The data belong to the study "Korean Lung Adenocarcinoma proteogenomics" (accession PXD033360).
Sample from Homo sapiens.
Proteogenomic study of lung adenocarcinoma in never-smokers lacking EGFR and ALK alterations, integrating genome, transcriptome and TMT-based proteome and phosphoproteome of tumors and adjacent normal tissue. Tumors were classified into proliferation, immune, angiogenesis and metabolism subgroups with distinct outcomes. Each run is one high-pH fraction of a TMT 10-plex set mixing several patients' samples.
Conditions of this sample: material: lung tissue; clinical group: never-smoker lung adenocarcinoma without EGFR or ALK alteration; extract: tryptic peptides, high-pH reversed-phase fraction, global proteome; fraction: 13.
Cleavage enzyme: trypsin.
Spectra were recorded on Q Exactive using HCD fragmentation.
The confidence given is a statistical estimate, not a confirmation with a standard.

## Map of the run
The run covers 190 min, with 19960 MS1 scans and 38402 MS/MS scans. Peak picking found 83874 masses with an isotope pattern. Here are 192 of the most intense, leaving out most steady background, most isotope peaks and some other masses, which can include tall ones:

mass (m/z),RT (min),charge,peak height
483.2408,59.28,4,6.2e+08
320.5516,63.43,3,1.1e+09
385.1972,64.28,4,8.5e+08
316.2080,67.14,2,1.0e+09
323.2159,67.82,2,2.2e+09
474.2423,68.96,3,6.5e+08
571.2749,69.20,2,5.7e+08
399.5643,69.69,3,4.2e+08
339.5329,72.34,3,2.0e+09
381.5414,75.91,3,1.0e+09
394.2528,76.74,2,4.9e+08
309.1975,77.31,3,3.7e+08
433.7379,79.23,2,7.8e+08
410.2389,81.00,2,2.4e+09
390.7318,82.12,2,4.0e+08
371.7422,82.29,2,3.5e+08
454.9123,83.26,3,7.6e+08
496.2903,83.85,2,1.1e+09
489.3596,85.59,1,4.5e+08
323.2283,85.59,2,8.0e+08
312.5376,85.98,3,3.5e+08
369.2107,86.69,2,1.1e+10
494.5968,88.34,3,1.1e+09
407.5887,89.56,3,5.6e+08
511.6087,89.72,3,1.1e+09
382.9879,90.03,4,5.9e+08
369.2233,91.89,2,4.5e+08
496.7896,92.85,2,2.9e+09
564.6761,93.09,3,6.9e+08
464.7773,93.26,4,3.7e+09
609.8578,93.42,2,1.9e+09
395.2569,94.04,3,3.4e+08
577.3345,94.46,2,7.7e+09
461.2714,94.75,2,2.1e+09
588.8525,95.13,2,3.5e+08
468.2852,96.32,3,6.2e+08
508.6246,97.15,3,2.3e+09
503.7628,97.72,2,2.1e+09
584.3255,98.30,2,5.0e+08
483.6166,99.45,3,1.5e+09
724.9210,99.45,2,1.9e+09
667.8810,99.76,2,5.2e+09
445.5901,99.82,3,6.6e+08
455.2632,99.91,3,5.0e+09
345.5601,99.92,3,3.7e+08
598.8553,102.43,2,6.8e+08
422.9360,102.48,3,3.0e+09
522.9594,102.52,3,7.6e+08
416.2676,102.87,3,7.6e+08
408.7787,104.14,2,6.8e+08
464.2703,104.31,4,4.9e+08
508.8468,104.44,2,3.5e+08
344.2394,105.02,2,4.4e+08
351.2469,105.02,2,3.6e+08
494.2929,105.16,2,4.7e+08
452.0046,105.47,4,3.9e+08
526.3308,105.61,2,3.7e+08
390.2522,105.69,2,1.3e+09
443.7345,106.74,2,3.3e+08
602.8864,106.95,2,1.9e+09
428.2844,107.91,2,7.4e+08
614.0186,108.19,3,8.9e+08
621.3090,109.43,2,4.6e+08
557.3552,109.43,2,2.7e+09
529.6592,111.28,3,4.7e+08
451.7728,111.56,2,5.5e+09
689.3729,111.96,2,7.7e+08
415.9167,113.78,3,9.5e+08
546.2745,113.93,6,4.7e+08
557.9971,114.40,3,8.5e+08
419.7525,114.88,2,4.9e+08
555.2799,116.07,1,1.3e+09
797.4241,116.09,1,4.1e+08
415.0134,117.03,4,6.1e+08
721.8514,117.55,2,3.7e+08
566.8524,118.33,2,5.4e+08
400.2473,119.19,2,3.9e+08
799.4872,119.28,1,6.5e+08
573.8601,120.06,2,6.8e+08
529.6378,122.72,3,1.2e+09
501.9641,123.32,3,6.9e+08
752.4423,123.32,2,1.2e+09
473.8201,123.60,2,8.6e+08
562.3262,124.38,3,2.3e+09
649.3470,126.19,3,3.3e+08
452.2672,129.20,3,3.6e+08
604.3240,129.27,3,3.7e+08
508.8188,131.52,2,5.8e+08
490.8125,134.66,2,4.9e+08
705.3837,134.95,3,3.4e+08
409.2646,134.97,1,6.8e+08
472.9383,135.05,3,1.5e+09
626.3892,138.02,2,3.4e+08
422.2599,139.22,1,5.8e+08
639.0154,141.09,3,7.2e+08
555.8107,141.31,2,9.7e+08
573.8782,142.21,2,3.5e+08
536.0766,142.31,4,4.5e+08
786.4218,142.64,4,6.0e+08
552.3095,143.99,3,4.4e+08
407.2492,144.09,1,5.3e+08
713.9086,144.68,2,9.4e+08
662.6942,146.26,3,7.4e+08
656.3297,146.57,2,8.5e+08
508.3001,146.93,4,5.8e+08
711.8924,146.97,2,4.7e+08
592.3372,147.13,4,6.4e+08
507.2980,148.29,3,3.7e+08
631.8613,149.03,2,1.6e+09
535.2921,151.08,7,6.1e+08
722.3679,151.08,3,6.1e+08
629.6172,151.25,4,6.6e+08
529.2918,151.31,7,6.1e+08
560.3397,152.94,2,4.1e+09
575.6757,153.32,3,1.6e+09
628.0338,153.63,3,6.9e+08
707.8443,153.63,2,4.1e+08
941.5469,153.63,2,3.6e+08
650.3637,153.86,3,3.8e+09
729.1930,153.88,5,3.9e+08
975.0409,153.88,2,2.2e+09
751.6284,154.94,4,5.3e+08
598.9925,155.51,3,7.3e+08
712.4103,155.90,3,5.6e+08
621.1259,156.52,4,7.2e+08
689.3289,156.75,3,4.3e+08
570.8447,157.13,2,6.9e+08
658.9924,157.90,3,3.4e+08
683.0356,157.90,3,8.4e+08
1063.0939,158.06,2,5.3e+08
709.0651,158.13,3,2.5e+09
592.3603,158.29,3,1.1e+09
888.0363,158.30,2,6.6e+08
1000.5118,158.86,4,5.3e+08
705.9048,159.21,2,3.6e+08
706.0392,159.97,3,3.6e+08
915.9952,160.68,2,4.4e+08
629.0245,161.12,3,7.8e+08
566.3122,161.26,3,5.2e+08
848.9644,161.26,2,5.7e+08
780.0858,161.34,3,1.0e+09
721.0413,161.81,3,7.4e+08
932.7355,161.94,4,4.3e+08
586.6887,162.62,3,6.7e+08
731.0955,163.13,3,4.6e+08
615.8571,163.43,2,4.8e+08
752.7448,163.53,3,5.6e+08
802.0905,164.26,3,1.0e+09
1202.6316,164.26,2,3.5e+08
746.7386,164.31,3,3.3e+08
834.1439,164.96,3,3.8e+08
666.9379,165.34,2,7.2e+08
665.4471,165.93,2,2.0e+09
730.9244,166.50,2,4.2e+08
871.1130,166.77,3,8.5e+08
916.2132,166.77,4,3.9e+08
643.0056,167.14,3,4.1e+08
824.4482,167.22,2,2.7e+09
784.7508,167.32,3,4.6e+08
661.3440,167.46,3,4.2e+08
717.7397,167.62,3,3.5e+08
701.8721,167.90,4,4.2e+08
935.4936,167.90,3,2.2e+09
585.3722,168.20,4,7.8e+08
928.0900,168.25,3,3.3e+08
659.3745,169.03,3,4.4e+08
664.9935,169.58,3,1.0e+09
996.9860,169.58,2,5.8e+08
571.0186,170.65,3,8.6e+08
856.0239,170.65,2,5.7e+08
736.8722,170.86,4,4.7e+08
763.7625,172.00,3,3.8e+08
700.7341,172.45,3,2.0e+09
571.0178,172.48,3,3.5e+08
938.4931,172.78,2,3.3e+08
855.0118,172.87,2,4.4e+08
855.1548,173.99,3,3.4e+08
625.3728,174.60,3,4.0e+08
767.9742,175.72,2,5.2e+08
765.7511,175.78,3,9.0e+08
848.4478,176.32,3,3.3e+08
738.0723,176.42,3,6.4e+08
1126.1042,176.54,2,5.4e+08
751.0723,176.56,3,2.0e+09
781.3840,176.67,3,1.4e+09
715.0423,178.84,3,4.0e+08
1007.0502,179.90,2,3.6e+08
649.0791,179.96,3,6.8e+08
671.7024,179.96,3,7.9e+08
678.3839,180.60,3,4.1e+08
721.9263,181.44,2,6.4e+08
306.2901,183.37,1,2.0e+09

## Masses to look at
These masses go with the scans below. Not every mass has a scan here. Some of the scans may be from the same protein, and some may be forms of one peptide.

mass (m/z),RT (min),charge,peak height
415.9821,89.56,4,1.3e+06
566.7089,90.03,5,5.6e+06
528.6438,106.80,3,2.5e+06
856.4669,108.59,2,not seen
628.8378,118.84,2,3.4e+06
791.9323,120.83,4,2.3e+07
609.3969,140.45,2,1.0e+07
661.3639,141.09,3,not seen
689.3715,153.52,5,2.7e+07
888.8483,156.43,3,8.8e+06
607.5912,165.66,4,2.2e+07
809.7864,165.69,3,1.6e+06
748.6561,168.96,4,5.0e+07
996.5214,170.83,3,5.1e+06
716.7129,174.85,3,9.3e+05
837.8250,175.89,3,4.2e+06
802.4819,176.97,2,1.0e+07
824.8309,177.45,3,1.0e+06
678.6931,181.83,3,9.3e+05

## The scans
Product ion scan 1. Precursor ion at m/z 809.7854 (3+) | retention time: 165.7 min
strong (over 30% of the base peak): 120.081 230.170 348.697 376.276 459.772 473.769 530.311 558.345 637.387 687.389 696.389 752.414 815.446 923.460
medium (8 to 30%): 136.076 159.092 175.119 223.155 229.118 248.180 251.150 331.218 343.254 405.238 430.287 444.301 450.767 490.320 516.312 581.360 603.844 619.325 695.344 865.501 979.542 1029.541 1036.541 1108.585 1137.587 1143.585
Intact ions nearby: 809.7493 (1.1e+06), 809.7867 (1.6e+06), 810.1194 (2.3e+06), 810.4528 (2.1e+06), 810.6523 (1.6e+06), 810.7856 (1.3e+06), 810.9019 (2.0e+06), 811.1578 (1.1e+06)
Assignments: 376.276 [y1], 490.320 [y2], 637.387 [y3], 752.414 [y4], 865.501 [y5], 979.542 [y6], 1108.585 [y7], 331.218 [b1], 444.301 [b2], 581.360 [b3], 696.389 [b4], 348.697 [b4^2], 405.238 [b5^2], 473.769 [b6^2], 530.311 [b7^2], 603.844 [b8^2], 223.155 [internal IH-CO], 229.118 [internal DL], 251.150 [internal IH], 120.081 [F immonium], 230.170 [tag ion]
Possible identities:
- [TMT6plex]-TIHDLHLFIENIDFNK[TMT6plex] | 99%
Source protein: Apolipoprotein B-100 (APOB, P04114)

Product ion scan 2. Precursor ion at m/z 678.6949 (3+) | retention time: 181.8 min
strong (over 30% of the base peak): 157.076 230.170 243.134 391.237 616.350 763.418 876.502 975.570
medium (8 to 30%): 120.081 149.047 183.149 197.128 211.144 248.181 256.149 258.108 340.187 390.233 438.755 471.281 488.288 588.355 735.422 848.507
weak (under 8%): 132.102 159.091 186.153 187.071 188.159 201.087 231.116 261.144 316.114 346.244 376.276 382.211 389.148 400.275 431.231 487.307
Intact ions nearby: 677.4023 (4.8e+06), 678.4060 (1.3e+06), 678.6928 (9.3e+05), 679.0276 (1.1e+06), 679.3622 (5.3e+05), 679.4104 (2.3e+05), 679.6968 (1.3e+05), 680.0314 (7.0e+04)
Assignments: 132.102 [y1], 261.144 [y2], 471.281 [y4], 400.275 [b2], 487.307 [b3], 616.350 [b4], 763.418 [b5], 876.502 [b6], 975.570 [b7], 243.134 [y2-H2O], 588.355 [a4], 735.422 [a5], 848.507 [a6], 183.149 [internal PL-CO], 187.071 [internal AD], 201.087 [internal AE], 211.144 [internal PL], 231.116 [internal VM], 258.108 [internal AAD], 316.114 [internal DAE], 340.187 [internal EPL], 389.148 [internal MAAD], 120.081 [F immonium], 230.170 [tag ion]
Possible identities:
- [TMT6plex]-GISEFIVMAADAEPLEI | 99%
Source protein: NHP2-like protein 1 (SNU13, P55769)

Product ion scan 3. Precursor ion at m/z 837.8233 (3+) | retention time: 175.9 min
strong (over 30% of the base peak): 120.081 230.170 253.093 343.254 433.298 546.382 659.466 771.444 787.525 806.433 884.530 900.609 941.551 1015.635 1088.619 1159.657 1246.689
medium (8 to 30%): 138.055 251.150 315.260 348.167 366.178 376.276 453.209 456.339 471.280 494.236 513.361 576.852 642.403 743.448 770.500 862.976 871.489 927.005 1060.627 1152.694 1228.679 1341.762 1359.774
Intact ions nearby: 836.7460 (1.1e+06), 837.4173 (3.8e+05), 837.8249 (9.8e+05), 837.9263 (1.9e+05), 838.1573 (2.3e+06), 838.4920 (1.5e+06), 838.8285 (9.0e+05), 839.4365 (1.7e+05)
Assignments: 376.276 [y1], 433.298 [y2], 546.382 [y3], 659.466 [y4], 787.525 [y5], 900.609 [y6], 1015.635 [y7], 1152.694 [y8], 576.852 [y8^2], 343.254 [b1], 456.339 [b2], 513.361 [b3], 642.403 [b4], 771.444 [b5], 884.530 [b6], 941.551 [b7], 1088.619 [b8], 1159.657 [b9], 1246.689 [b10], 1359.774 [b11], 806.433 [b13^2], 862.976 [b14^2], 927.005 [b15^2], 770.500 [y5-NH3], 1228.679 [b10-H2O], 1341.762 [b11-H2O], 315.260 [a1], 743.448 [a5], 1060.627 [a8], 251.150 [internal LH], 253.093 [internal HD], 366.178 [internal LHD], 453.209 [internal SLHD], 494.236 [internal HDLQ], 120.081 [F immonium], 230.170 [tag ion]
Possible identities:
- [TMT6plex]-ILGEELGFASLHDLQLLGK[TMT6plex] | 99%
Source protein: Apolipoprotein B-100 (APOB, P04114)

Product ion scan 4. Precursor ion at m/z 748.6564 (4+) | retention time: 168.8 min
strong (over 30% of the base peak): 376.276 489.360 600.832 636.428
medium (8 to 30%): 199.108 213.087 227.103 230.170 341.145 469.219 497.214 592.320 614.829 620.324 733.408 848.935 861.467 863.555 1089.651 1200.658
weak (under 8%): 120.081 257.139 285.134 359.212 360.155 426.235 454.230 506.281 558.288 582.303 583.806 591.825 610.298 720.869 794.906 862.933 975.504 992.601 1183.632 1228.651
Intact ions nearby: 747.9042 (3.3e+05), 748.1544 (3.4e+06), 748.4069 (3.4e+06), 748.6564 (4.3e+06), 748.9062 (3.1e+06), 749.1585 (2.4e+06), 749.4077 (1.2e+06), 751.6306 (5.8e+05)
Assignments: 376.276 [y1], 489.360 [y2], 636.428 [y3], 863.555 [y5], 992.601 [y6], 1089.651 [y7], 359.212 [b1], 506.281 [b2], 620.324 [b3], 733.408 [b4], 861.467 [b5], 975.504 [b6], 1228.651 [b9-CH4SO], 199.108 [internal PE-CO], 213.087 [internal PD], 227.103 [internal PE], 257.139 [internal FH-CO], 285.134 [internal FH], 341.145 [internal PEN], 360.155 [internal PDF], 454.230 [internal IPEN], 497.214 [internal PDFH], 610.298 [internal PDFHI], 120.081 [F immonium], 230.170 [tag ion]
Possible identities:
- [TMT6plex]-EFNLQNM[Oxidation]GLPDFHIPENLFLK[TMT6plex] via the M+1 peak | 80%
- [TMT6plex]-EFNLQNMGLP[Oxidation]DFHIPENLFLK[TMT6plex] via the M+1 peak | 10%
Source protein: Apolipoprotein B-100 (APOB, P04114)

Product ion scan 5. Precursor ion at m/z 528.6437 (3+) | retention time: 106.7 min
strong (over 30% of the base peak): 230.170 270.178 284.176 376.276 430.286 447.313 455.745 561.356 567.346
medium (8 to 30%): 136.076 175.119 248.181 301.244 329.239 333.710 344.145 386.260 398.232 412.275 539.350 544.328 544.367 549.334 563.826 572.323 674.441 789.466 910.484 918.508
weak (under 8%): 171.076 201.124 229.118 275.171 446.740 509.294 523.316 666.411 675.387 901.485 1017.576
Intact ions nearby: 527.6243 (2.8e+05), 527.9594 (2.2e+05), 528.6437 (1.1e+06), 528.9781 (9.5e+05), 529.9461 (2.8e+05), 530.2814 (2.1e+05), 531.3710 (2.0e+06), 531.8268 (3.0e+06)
Assignments: 376.276 [y1], 447.313 [y2], 561.356 [y3], 674.441 [y4], 789.466 [y5], 918.508 [y6], 1017.576 [y7], 509.294 [y7^2], 329.239 [b1], 430.286 [b2], 567.346 [b3], 284.176 [b3^2], 666.411 [b4], 333.710 [b4^2], 398.232 [b5^2], 910.484 [b6], 455.745 [b6^2], 544.328 [y3-NH3], 901.485 [y6-NH3], 412.275 [b2-H2O], 549.334 [b3-H2O], 275.171 [b3-H2O^2], 446.740 [b6-H2O^2], 301.244 [a1], 539.350 [a3], 201.124 [internal VE-CO], 229.118 [internal VE], 344.145 [internal VED], 230.170 [tag ion]
Possible identities:
- [TMT6plex]-VTHVEDLNAK[TMT6plex] | 99%
Source protein: TNFAIP3-interacting protein 2 (TNIP2, Q8NFZ5)

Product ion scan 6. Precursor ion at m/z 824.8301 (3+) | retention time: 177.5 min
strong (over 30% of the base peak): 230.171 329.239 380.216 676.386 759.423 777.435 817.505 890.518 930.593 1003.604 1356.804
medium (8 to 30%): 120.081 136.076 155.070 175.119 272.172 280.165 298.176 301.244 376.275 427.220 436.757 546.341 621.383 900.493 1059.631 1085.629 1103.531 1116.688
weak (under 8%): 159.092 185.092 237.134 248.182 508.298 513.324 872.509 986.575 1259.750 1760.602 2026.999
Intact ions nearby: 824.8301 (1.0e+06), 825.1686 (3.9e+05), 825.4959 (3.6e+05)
Assignments: 175.119 [y1], 272.172 [y2], 508.298 [y4], 621.383 [y5], 817.505 [y7], 930.593 [y8], 1059.631 [y9], 1259.750 [y11], 1356.804 [y12], 329.239 [b1], 513.324 [b3], 676.386 [b4], 777.435 [b5], 890.518 [b6], 1003.604 [b7], 1116.688 [b8], 759.423 [b5-H2O], 872.509 [b6-H2O], 301.244 [a1], 185.092 [internal PS], 237.134 [internal HV], 280.165 [internal LPS-H2O], 298.176 [internal LPS], 427.220 [internal PSLE], 546.341 [internal PVLHV], 136.076 [Y immonium], 230.171 [tag ion]
Possible identities:
- [TMT6plex]-VPSYTLILPSLELPVLHVPR | 99%
Source protein: Apolipoprotein B-100 (APOB, P04114)

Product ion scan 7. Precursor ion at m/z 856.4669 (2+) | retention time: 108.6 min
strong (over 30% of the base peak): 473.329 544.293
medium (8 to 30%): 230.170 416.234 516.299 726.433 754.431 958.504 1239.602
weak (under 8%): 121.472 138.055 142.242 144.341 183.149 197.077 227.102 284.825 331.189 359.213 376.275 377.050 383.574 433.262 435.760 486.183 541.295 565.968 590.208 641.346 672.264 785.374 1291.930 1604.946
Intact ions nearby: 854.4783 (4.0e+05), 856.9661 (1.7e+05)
Assignments: 376.275 [y1], 473.329 [y2], 958.504 [y7], 359.213 [b1], 416.234 [b2], 544.293 [b3], 641.346 [b4], 754.431 [b5], 1239.602 [b10], 516.299 [a3], 726.433 [a5], 227.102 [internal PE], 486.183 [internal PESGD], 230.170 [tag ion]
Possible identities:
- [TMT6plex]-EGQPIPESGDPK[TMT6plex] | 99%
Source protein: Signal-induced proliferation-associated protein 1 (SIPA1, Q96FS4)

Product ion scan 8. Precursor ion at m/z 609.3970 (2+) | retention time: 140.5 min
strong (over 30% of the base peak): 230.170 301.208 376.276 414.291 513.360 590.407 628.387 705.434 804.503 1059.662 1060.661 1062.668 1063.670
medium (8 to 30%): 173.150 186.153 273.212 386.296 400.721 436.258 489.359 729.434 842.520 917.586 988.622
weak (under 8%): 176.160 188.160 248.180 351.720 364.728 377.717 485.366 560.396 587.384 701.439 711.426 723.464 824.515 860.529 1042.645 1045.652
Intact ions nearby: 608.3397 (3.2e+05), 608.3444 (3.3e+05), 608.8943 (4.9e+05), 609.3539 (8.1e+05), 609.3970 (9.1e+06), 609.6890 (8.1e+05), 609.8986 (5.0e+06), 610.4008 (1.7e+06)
Assignments: 376.276 [y1], 489.359 [y2], 590.407 [y3], 705.434 [y4], 804.503 [y5], 917.586 [y6], 301.208 [b1], 414.291 [b2], 513.360 [b3], 628.387 [b4], 729.434 [b5], 842.520 [b6], 711.426 [b5-H2O], 824.515 [b6-H2O], 273.212 [a1], 386.296 [a2], 485.366 [a3], 701.439 [a5], 230.170 [tag ion]
Possible identities:
- [TMT6plex]-ALVDTLK[TMT6plex] | 98%
Source protein: Apolipoprotein B-100 (APOB, P04114) (or a close relative)

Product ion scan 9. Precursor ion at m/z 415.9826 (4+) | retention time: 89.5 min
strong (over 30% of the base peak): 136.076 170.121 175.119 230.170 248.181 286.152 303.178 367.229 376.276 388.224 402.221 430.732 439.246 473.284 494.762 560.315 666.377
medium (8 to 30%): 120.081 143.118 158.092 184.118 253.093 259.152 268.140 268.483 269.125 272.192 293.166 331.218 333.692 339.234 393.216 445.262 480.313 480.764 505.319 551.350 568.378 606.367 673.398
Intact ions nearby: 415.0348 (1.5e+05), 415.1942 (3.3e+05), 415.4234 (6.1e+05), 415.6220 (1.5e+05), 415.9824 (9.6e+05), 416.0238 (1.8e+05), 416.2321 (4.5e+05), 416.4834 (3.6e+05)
Assignments: 175.119 [y1], 303.178 [y2], 473.284 [y4], 560.315 [y5], 673.398 [y6], 367.229 [b1], 184.118 [b1^2], 480.313 [b2], 551.350 [b3], 666.377 [b4], 333.692 [b4^2], 402.221 [b5^2], 268.483 [b5^3], 430.732 [b6^2], 494.762 [b7^2], 158.092 [y1-NH3], 286.152 [y2-NH3], 393.216 [b5-H2O^2], 339.234 [a1], 253.093 [internal DH], 230.170 [tag ion]
Possible identities:
- [TMT6plex]-HLADHGQLSGIQR | 99%
Source protein: Small ribosomal subunit protein uS14m (MRPS14, O60783)

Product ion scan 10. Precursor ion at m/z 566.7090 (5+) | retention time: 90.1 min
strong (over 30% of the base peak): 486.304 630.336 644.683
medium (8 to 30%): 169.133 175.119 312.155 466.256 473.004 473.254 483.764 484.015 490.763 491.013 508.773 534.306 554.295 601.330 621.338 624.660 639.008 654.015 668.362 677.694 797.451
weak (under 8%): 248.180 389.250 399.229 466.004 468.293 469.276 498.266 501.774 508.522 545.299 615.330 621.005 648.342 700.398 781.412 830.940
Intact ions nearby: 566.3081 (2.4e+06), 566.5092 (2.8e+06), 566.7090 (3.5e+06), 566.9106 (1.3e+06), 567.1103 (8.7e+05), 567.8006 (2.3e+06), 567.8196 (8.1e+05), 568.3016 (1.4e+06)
Assignments: 175.119 [y1], 389.250 [y3], 486.304 [y4], 601.330 [y5], 700.398 [y6], 797.451 [y7], 399.229 [y7^2], 630.336 [b15^3], 654.015 [b16^3], 677.694 [b17^3], 781.412 [b20^3], 468.293 [y4-H2O], 469.276 [y4-NH3], 830.940 [b13-NH3^2], 312.155 [internal PVD]
Possible identities:
- [TMT6plex]-AREEGRAPEQRPAPNAAPVDPTLR via the M+2 peak | 90%
Source protein: Parafibromin (CDC73, Q6P1J9)

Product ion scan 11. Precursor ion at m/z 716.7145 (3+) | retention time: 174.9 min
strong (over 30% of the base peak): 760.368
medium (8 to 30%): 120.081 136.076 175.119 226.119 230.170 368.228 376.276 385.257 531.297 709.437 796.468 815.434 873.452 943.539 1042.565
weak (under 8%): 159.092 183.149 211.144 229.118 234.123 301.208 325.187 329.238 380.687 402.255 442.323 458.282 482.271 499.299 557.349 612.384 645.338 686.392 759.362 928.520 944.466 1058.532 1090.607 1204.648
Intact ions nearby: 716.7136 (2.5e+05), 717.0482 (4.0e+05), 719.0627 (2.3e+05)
Assignments: 175.119 [y1], 385.257 [y3], 499.299 [y4], 612.384 [y5], 709.437 [y6], 796.468 [y7], 943.539 [y8], 1090.607 [y9], 1204.648 [y10], 301.208 [b1], 402.255 [b2], 531.297 [b3], 645.338 [b4], 760.368 [b5], 873.452 [b6], 1058.532 [b8], 368.228 [y3-NH3], 482.271 [y4-NH3], 183.149 [internal PL-CO], 211.144 [internal PL], 229.118 [internal DI], 325.187 [internal PLN], 120.081 [F immonium], 230.170 [tag ion]
Possible identities:
- [TMT6plex]-ATENDIANFFSPLNPIR | 99%
Source protein: Heterogeneous nuclear ribonucleoprotein H3 (HNRNPH3, P31942)

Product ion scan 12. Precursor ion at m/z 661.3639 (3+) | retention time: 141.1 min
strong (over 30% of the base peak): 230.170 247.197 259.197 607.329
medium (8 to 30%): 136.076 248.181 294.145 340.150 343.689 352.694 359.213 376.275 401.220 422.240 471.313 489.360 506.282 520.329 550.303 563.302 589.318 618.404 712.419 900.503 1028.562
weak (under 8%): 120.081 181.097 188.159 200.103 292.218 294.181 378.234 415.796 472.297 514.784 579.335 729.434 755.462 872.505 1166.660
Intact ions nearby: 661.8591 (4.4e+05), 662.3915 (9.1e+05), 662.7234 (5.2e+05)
Assignments: no assignments
Possible identities: not identified

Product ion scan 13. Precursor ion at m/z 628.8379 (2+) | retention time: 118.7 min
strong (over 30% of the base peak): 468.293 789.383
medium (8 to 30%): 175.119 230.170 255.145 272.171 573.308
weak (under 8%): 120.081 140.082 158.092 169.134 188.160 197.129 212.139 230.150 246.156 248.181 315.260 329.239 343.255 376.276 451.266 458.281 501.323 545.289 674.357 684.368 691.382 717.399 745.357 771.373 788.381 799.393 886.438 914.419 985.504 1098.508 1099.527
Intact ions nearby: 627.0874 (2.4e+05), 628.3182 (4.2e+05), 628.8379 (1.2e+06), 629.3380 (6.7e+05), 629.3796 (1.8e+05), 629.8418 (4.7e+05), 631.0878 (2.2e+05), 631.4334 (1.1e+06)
Assignments: 175.119 [y1], 272.171 [y2], 468.293 [y4], 684.368 [y6], 799.393 [y7], 914.419 [y8], 343.255 [b1], 458.281 [b2], 573.308 [b3], 674.357 [b4], 789.383 [b5], 886.438 [b6], 985.504 [b7], 158.092 [y1-NH3], 255.145 [y2-NH3], 451.266 [y4-NH3], 771.373 [b5-H2O], 315.260 [a1], 169.134 [internal PV-CO], 197.129 [internal PV], 230.170 [tag ion]
Possible identities:
- [TMT6plex]-LDDTDPVPR | 99%
Source protein: Synaptosomal-associated protein 29 (SNAP29, O95721)

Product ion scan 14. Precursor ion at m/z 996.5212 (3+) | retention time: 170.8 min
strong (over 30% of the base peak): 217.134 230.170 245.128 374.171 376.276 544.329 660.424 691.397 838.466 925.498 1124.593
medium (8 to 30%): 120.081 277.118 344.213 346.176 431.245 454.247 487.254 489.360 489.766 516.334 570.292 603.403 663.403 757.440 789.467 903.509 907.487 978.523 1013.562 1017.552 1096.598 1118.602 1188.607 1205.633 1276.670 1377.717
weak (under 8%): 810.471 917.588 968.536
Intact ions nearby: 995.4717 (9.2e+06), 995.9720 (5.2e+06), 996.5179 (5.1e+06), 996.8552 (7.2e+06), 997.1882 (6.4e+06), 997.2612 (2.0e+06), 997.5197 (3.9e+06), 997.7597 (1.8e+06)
Assignments: 376.276 [y1], 489.360 [y2], 603.403 [y3], 660.424 [y4], 789.467 [y5], 903.509 [y6], 1017.552 [y7], 1118.602 [y8], 1205.633 [y9], 1276.670 [y10], 1377.717 [y11], 344.213 [b1], 431.245 [b2], 544.329 [b3], 691.397 [b4], 838.466 [b5], 925.498 [b6], 1124.593 [b8], 1188.607 [y9-NH3], 907.487 [b6-H2O], 978.523 [b7-H2O], 516.334 [a3], 663.403 [a4], 810.471 [a5], 1096.598 [a8], 217.134 [internal PF-CO], 245.128 [internal PF], 277.118 [internal FE], 374.171 [internal PFE], 487.254 [internal PFEI], 120.081 [F immonium], 230.170 [tag ion]
Possible identities:
- [TMT6plex]-NSLFFSAQPFEITASTNNEGNLK[TMT6plex] | 99%
Source protein: Apolipoprotein B-100 (APOB, P04114)

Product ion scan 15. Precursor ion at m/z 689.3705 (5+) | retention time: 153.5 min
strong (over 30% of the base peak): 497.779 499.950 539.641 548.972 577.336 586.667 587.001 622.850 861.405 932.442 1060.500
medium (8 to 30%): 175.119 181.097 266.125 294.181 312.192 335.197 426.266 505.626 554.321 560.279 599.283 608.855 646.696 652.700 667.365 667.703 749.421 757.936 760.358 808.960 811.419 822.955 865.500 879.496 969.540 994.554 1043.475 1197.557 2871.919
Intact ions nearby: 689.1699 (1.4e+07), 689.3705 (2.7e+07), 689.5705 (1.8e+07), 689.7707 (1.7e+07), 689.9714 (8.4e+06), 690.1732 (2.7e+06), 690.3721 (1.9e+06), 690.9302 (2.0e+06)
Assignments: 175.119 [y1], 560.279 [y4], 760.358 [y6], 861.405 [y7], 932.442 [y8], 1060.500 [y9], 1197.557 [y10], 599.283 [y10^2], 811.419 [y14^2], 335.197 [b4^2], 994.554 [b7], 497.779 [b7^2], 554.321 [b8^2], 622.850 [b9^2], 749.421 [b18^3], 1043.475 [y9-NH3], 426.266 [b2-NH3], 266.125 [internal HQ], 294.181 [internal LPT-H2O], 312.192 [internal LPT]
Possible identities:
- [TMT6plex]-GRPEPLDLHLGM[Oxidation]FLPTLLHQATAEQQER | 90%
Source protein: Isoform 2 of Peroxisomal acyl-coenzyme A oxidase 1 (ACOX1, Q15067-2) (or a close relative)

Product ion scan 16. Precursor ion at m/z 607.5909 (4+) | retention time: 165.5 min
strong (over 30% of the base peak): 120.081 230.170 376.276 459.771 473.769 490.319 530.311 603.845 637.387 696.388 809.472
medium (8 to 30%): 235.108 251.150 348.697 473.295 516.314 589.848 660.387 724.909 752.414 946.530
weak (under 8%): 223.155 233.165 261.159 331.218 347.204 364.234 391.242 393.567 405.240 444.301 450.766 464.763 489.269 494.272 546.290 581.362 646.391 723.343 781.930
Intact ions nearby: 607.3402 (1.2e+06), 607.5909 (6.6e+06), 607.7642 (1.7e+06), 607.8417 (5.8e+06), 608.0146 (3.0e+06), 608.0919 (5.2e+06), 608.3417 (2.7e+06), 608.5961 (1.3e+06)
Same neutral mass as scan 1, in a different charge state and at about the same time. Shared peaks include that scan's b5^2, b6^2, b7^2, b8^2, y1, y2, y3 and y4.
Assignments: 376.276 [y1], 490.319 [y2], 637.387 [y3], 752.414 [y4], 331.218 [b1], 444.301 [b2], 581.362 [b3], 696.388 [b4], 348.697 [b4^2], 809.472 [b5], 405.240 [b5^2], 946.530 [b6], 473.769 [b6^2], 530.311 [b7^2], 603.845 [b8^2], 660.387 [b9^2], 724.909 [b10^2], 781.930 [b11^2], 473.295 [y2-NH3], 464.763 [b6-H2O^2], 223.155 [internal IH-CO], 233.165 [internal LF-CO], 251.150 [internal IH], 261.159 [internal LF], 364.234 [internal LHL], 120.081 [F immonium], 230.170 [tag ion]
Possible identities:
- [TMT6plex]-TIHDLHLFIENIDFNK[TMT6plex] | 99%
Source protein: Apolipoprotein B-100 (APOB, P04114)

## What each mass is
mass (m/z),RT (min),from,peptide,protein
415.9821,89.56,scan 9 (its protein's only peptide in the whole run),[TMT6plex]-HLADHGQLSGIQR,MRPS14 (rests on one peptide)
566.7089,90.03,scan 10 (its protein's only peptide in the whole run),[TMT6plex]-AREEGRAPEQRPAPNAAPVDPTLR via the M+2 peak,CDC73 (rests on one peptide)
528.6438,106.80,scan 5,[TMT6plex]-VTHVEDLNAK[TMT6plex],TNIP2
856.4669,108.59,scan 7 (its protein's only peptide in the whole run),[TMT6plex]-EGQPIPESGDPK[TMT6plex],SIPA1 (rests on one peptide)
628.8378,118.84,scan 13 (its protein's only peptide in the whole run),[TMT6plex]-LDDTDPVPR,SNAP29 (rests on one peptide)
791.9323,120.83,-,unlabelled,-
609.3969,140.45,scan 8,[TMT6plex]-ALVDTLK[TMT6plex],APOB (or a close relative)
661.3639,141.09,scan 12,unlabelled,-
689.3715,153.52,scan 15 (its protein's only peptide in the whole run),[TMT6plex]-GRPEPLDLHLGM[Oxidation]FLPTLLHQATAEQQER,ACOX1 (or a close relative) (rests on one peptide)
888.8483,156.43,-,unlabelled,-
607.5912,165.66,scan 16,[TMT6plex]-TIHDLHLFIENIDFNK[TMT6plex],APOB
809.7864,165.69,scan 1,[TMT6plex]-TIHDLHLFIENIDFNK[TMT6plex],APOB
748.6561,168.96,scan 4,[TMT6plex]-EFNLQNM[Oxidation]GLPDFHIPENLFLK[TMT6plex] via the M+1 peak (site uncertain),APOB
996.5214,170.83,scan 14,[TMT6plex]-NSLFFSAQPFEITASTNNEGNLK[TMT6plex],APOB
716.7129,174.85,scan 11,[TMT6plex]-ATENDIANFFSPLNPIR,HNRNPH3
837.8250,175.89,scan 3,[TMT6plex]-ILGEELGFASLHDLQLLGK[TMT6plex],APOB
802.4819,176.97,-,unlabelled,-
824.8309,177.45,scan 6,[TMT6plex]-VPSYTLILPSLELPVLHVPR,APOB
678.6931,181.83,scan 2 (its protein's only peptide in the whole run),[TMT6plex]-GISEFIVMAADAEPLEI,SNU13 (rests on one peptide)

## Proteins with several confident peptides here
- Scans 1, 3, 4, 6, 8, 14 and 16: 6 peptides of Apolipoprotein B-100 (APOB, P04114). These scans cover residues 779-797, 1028-1034, 1260-1280, 2225-2240, 3035-3057 and 3292-3311 of its 4563 residues. 1 of the peptides could also come from a close relative.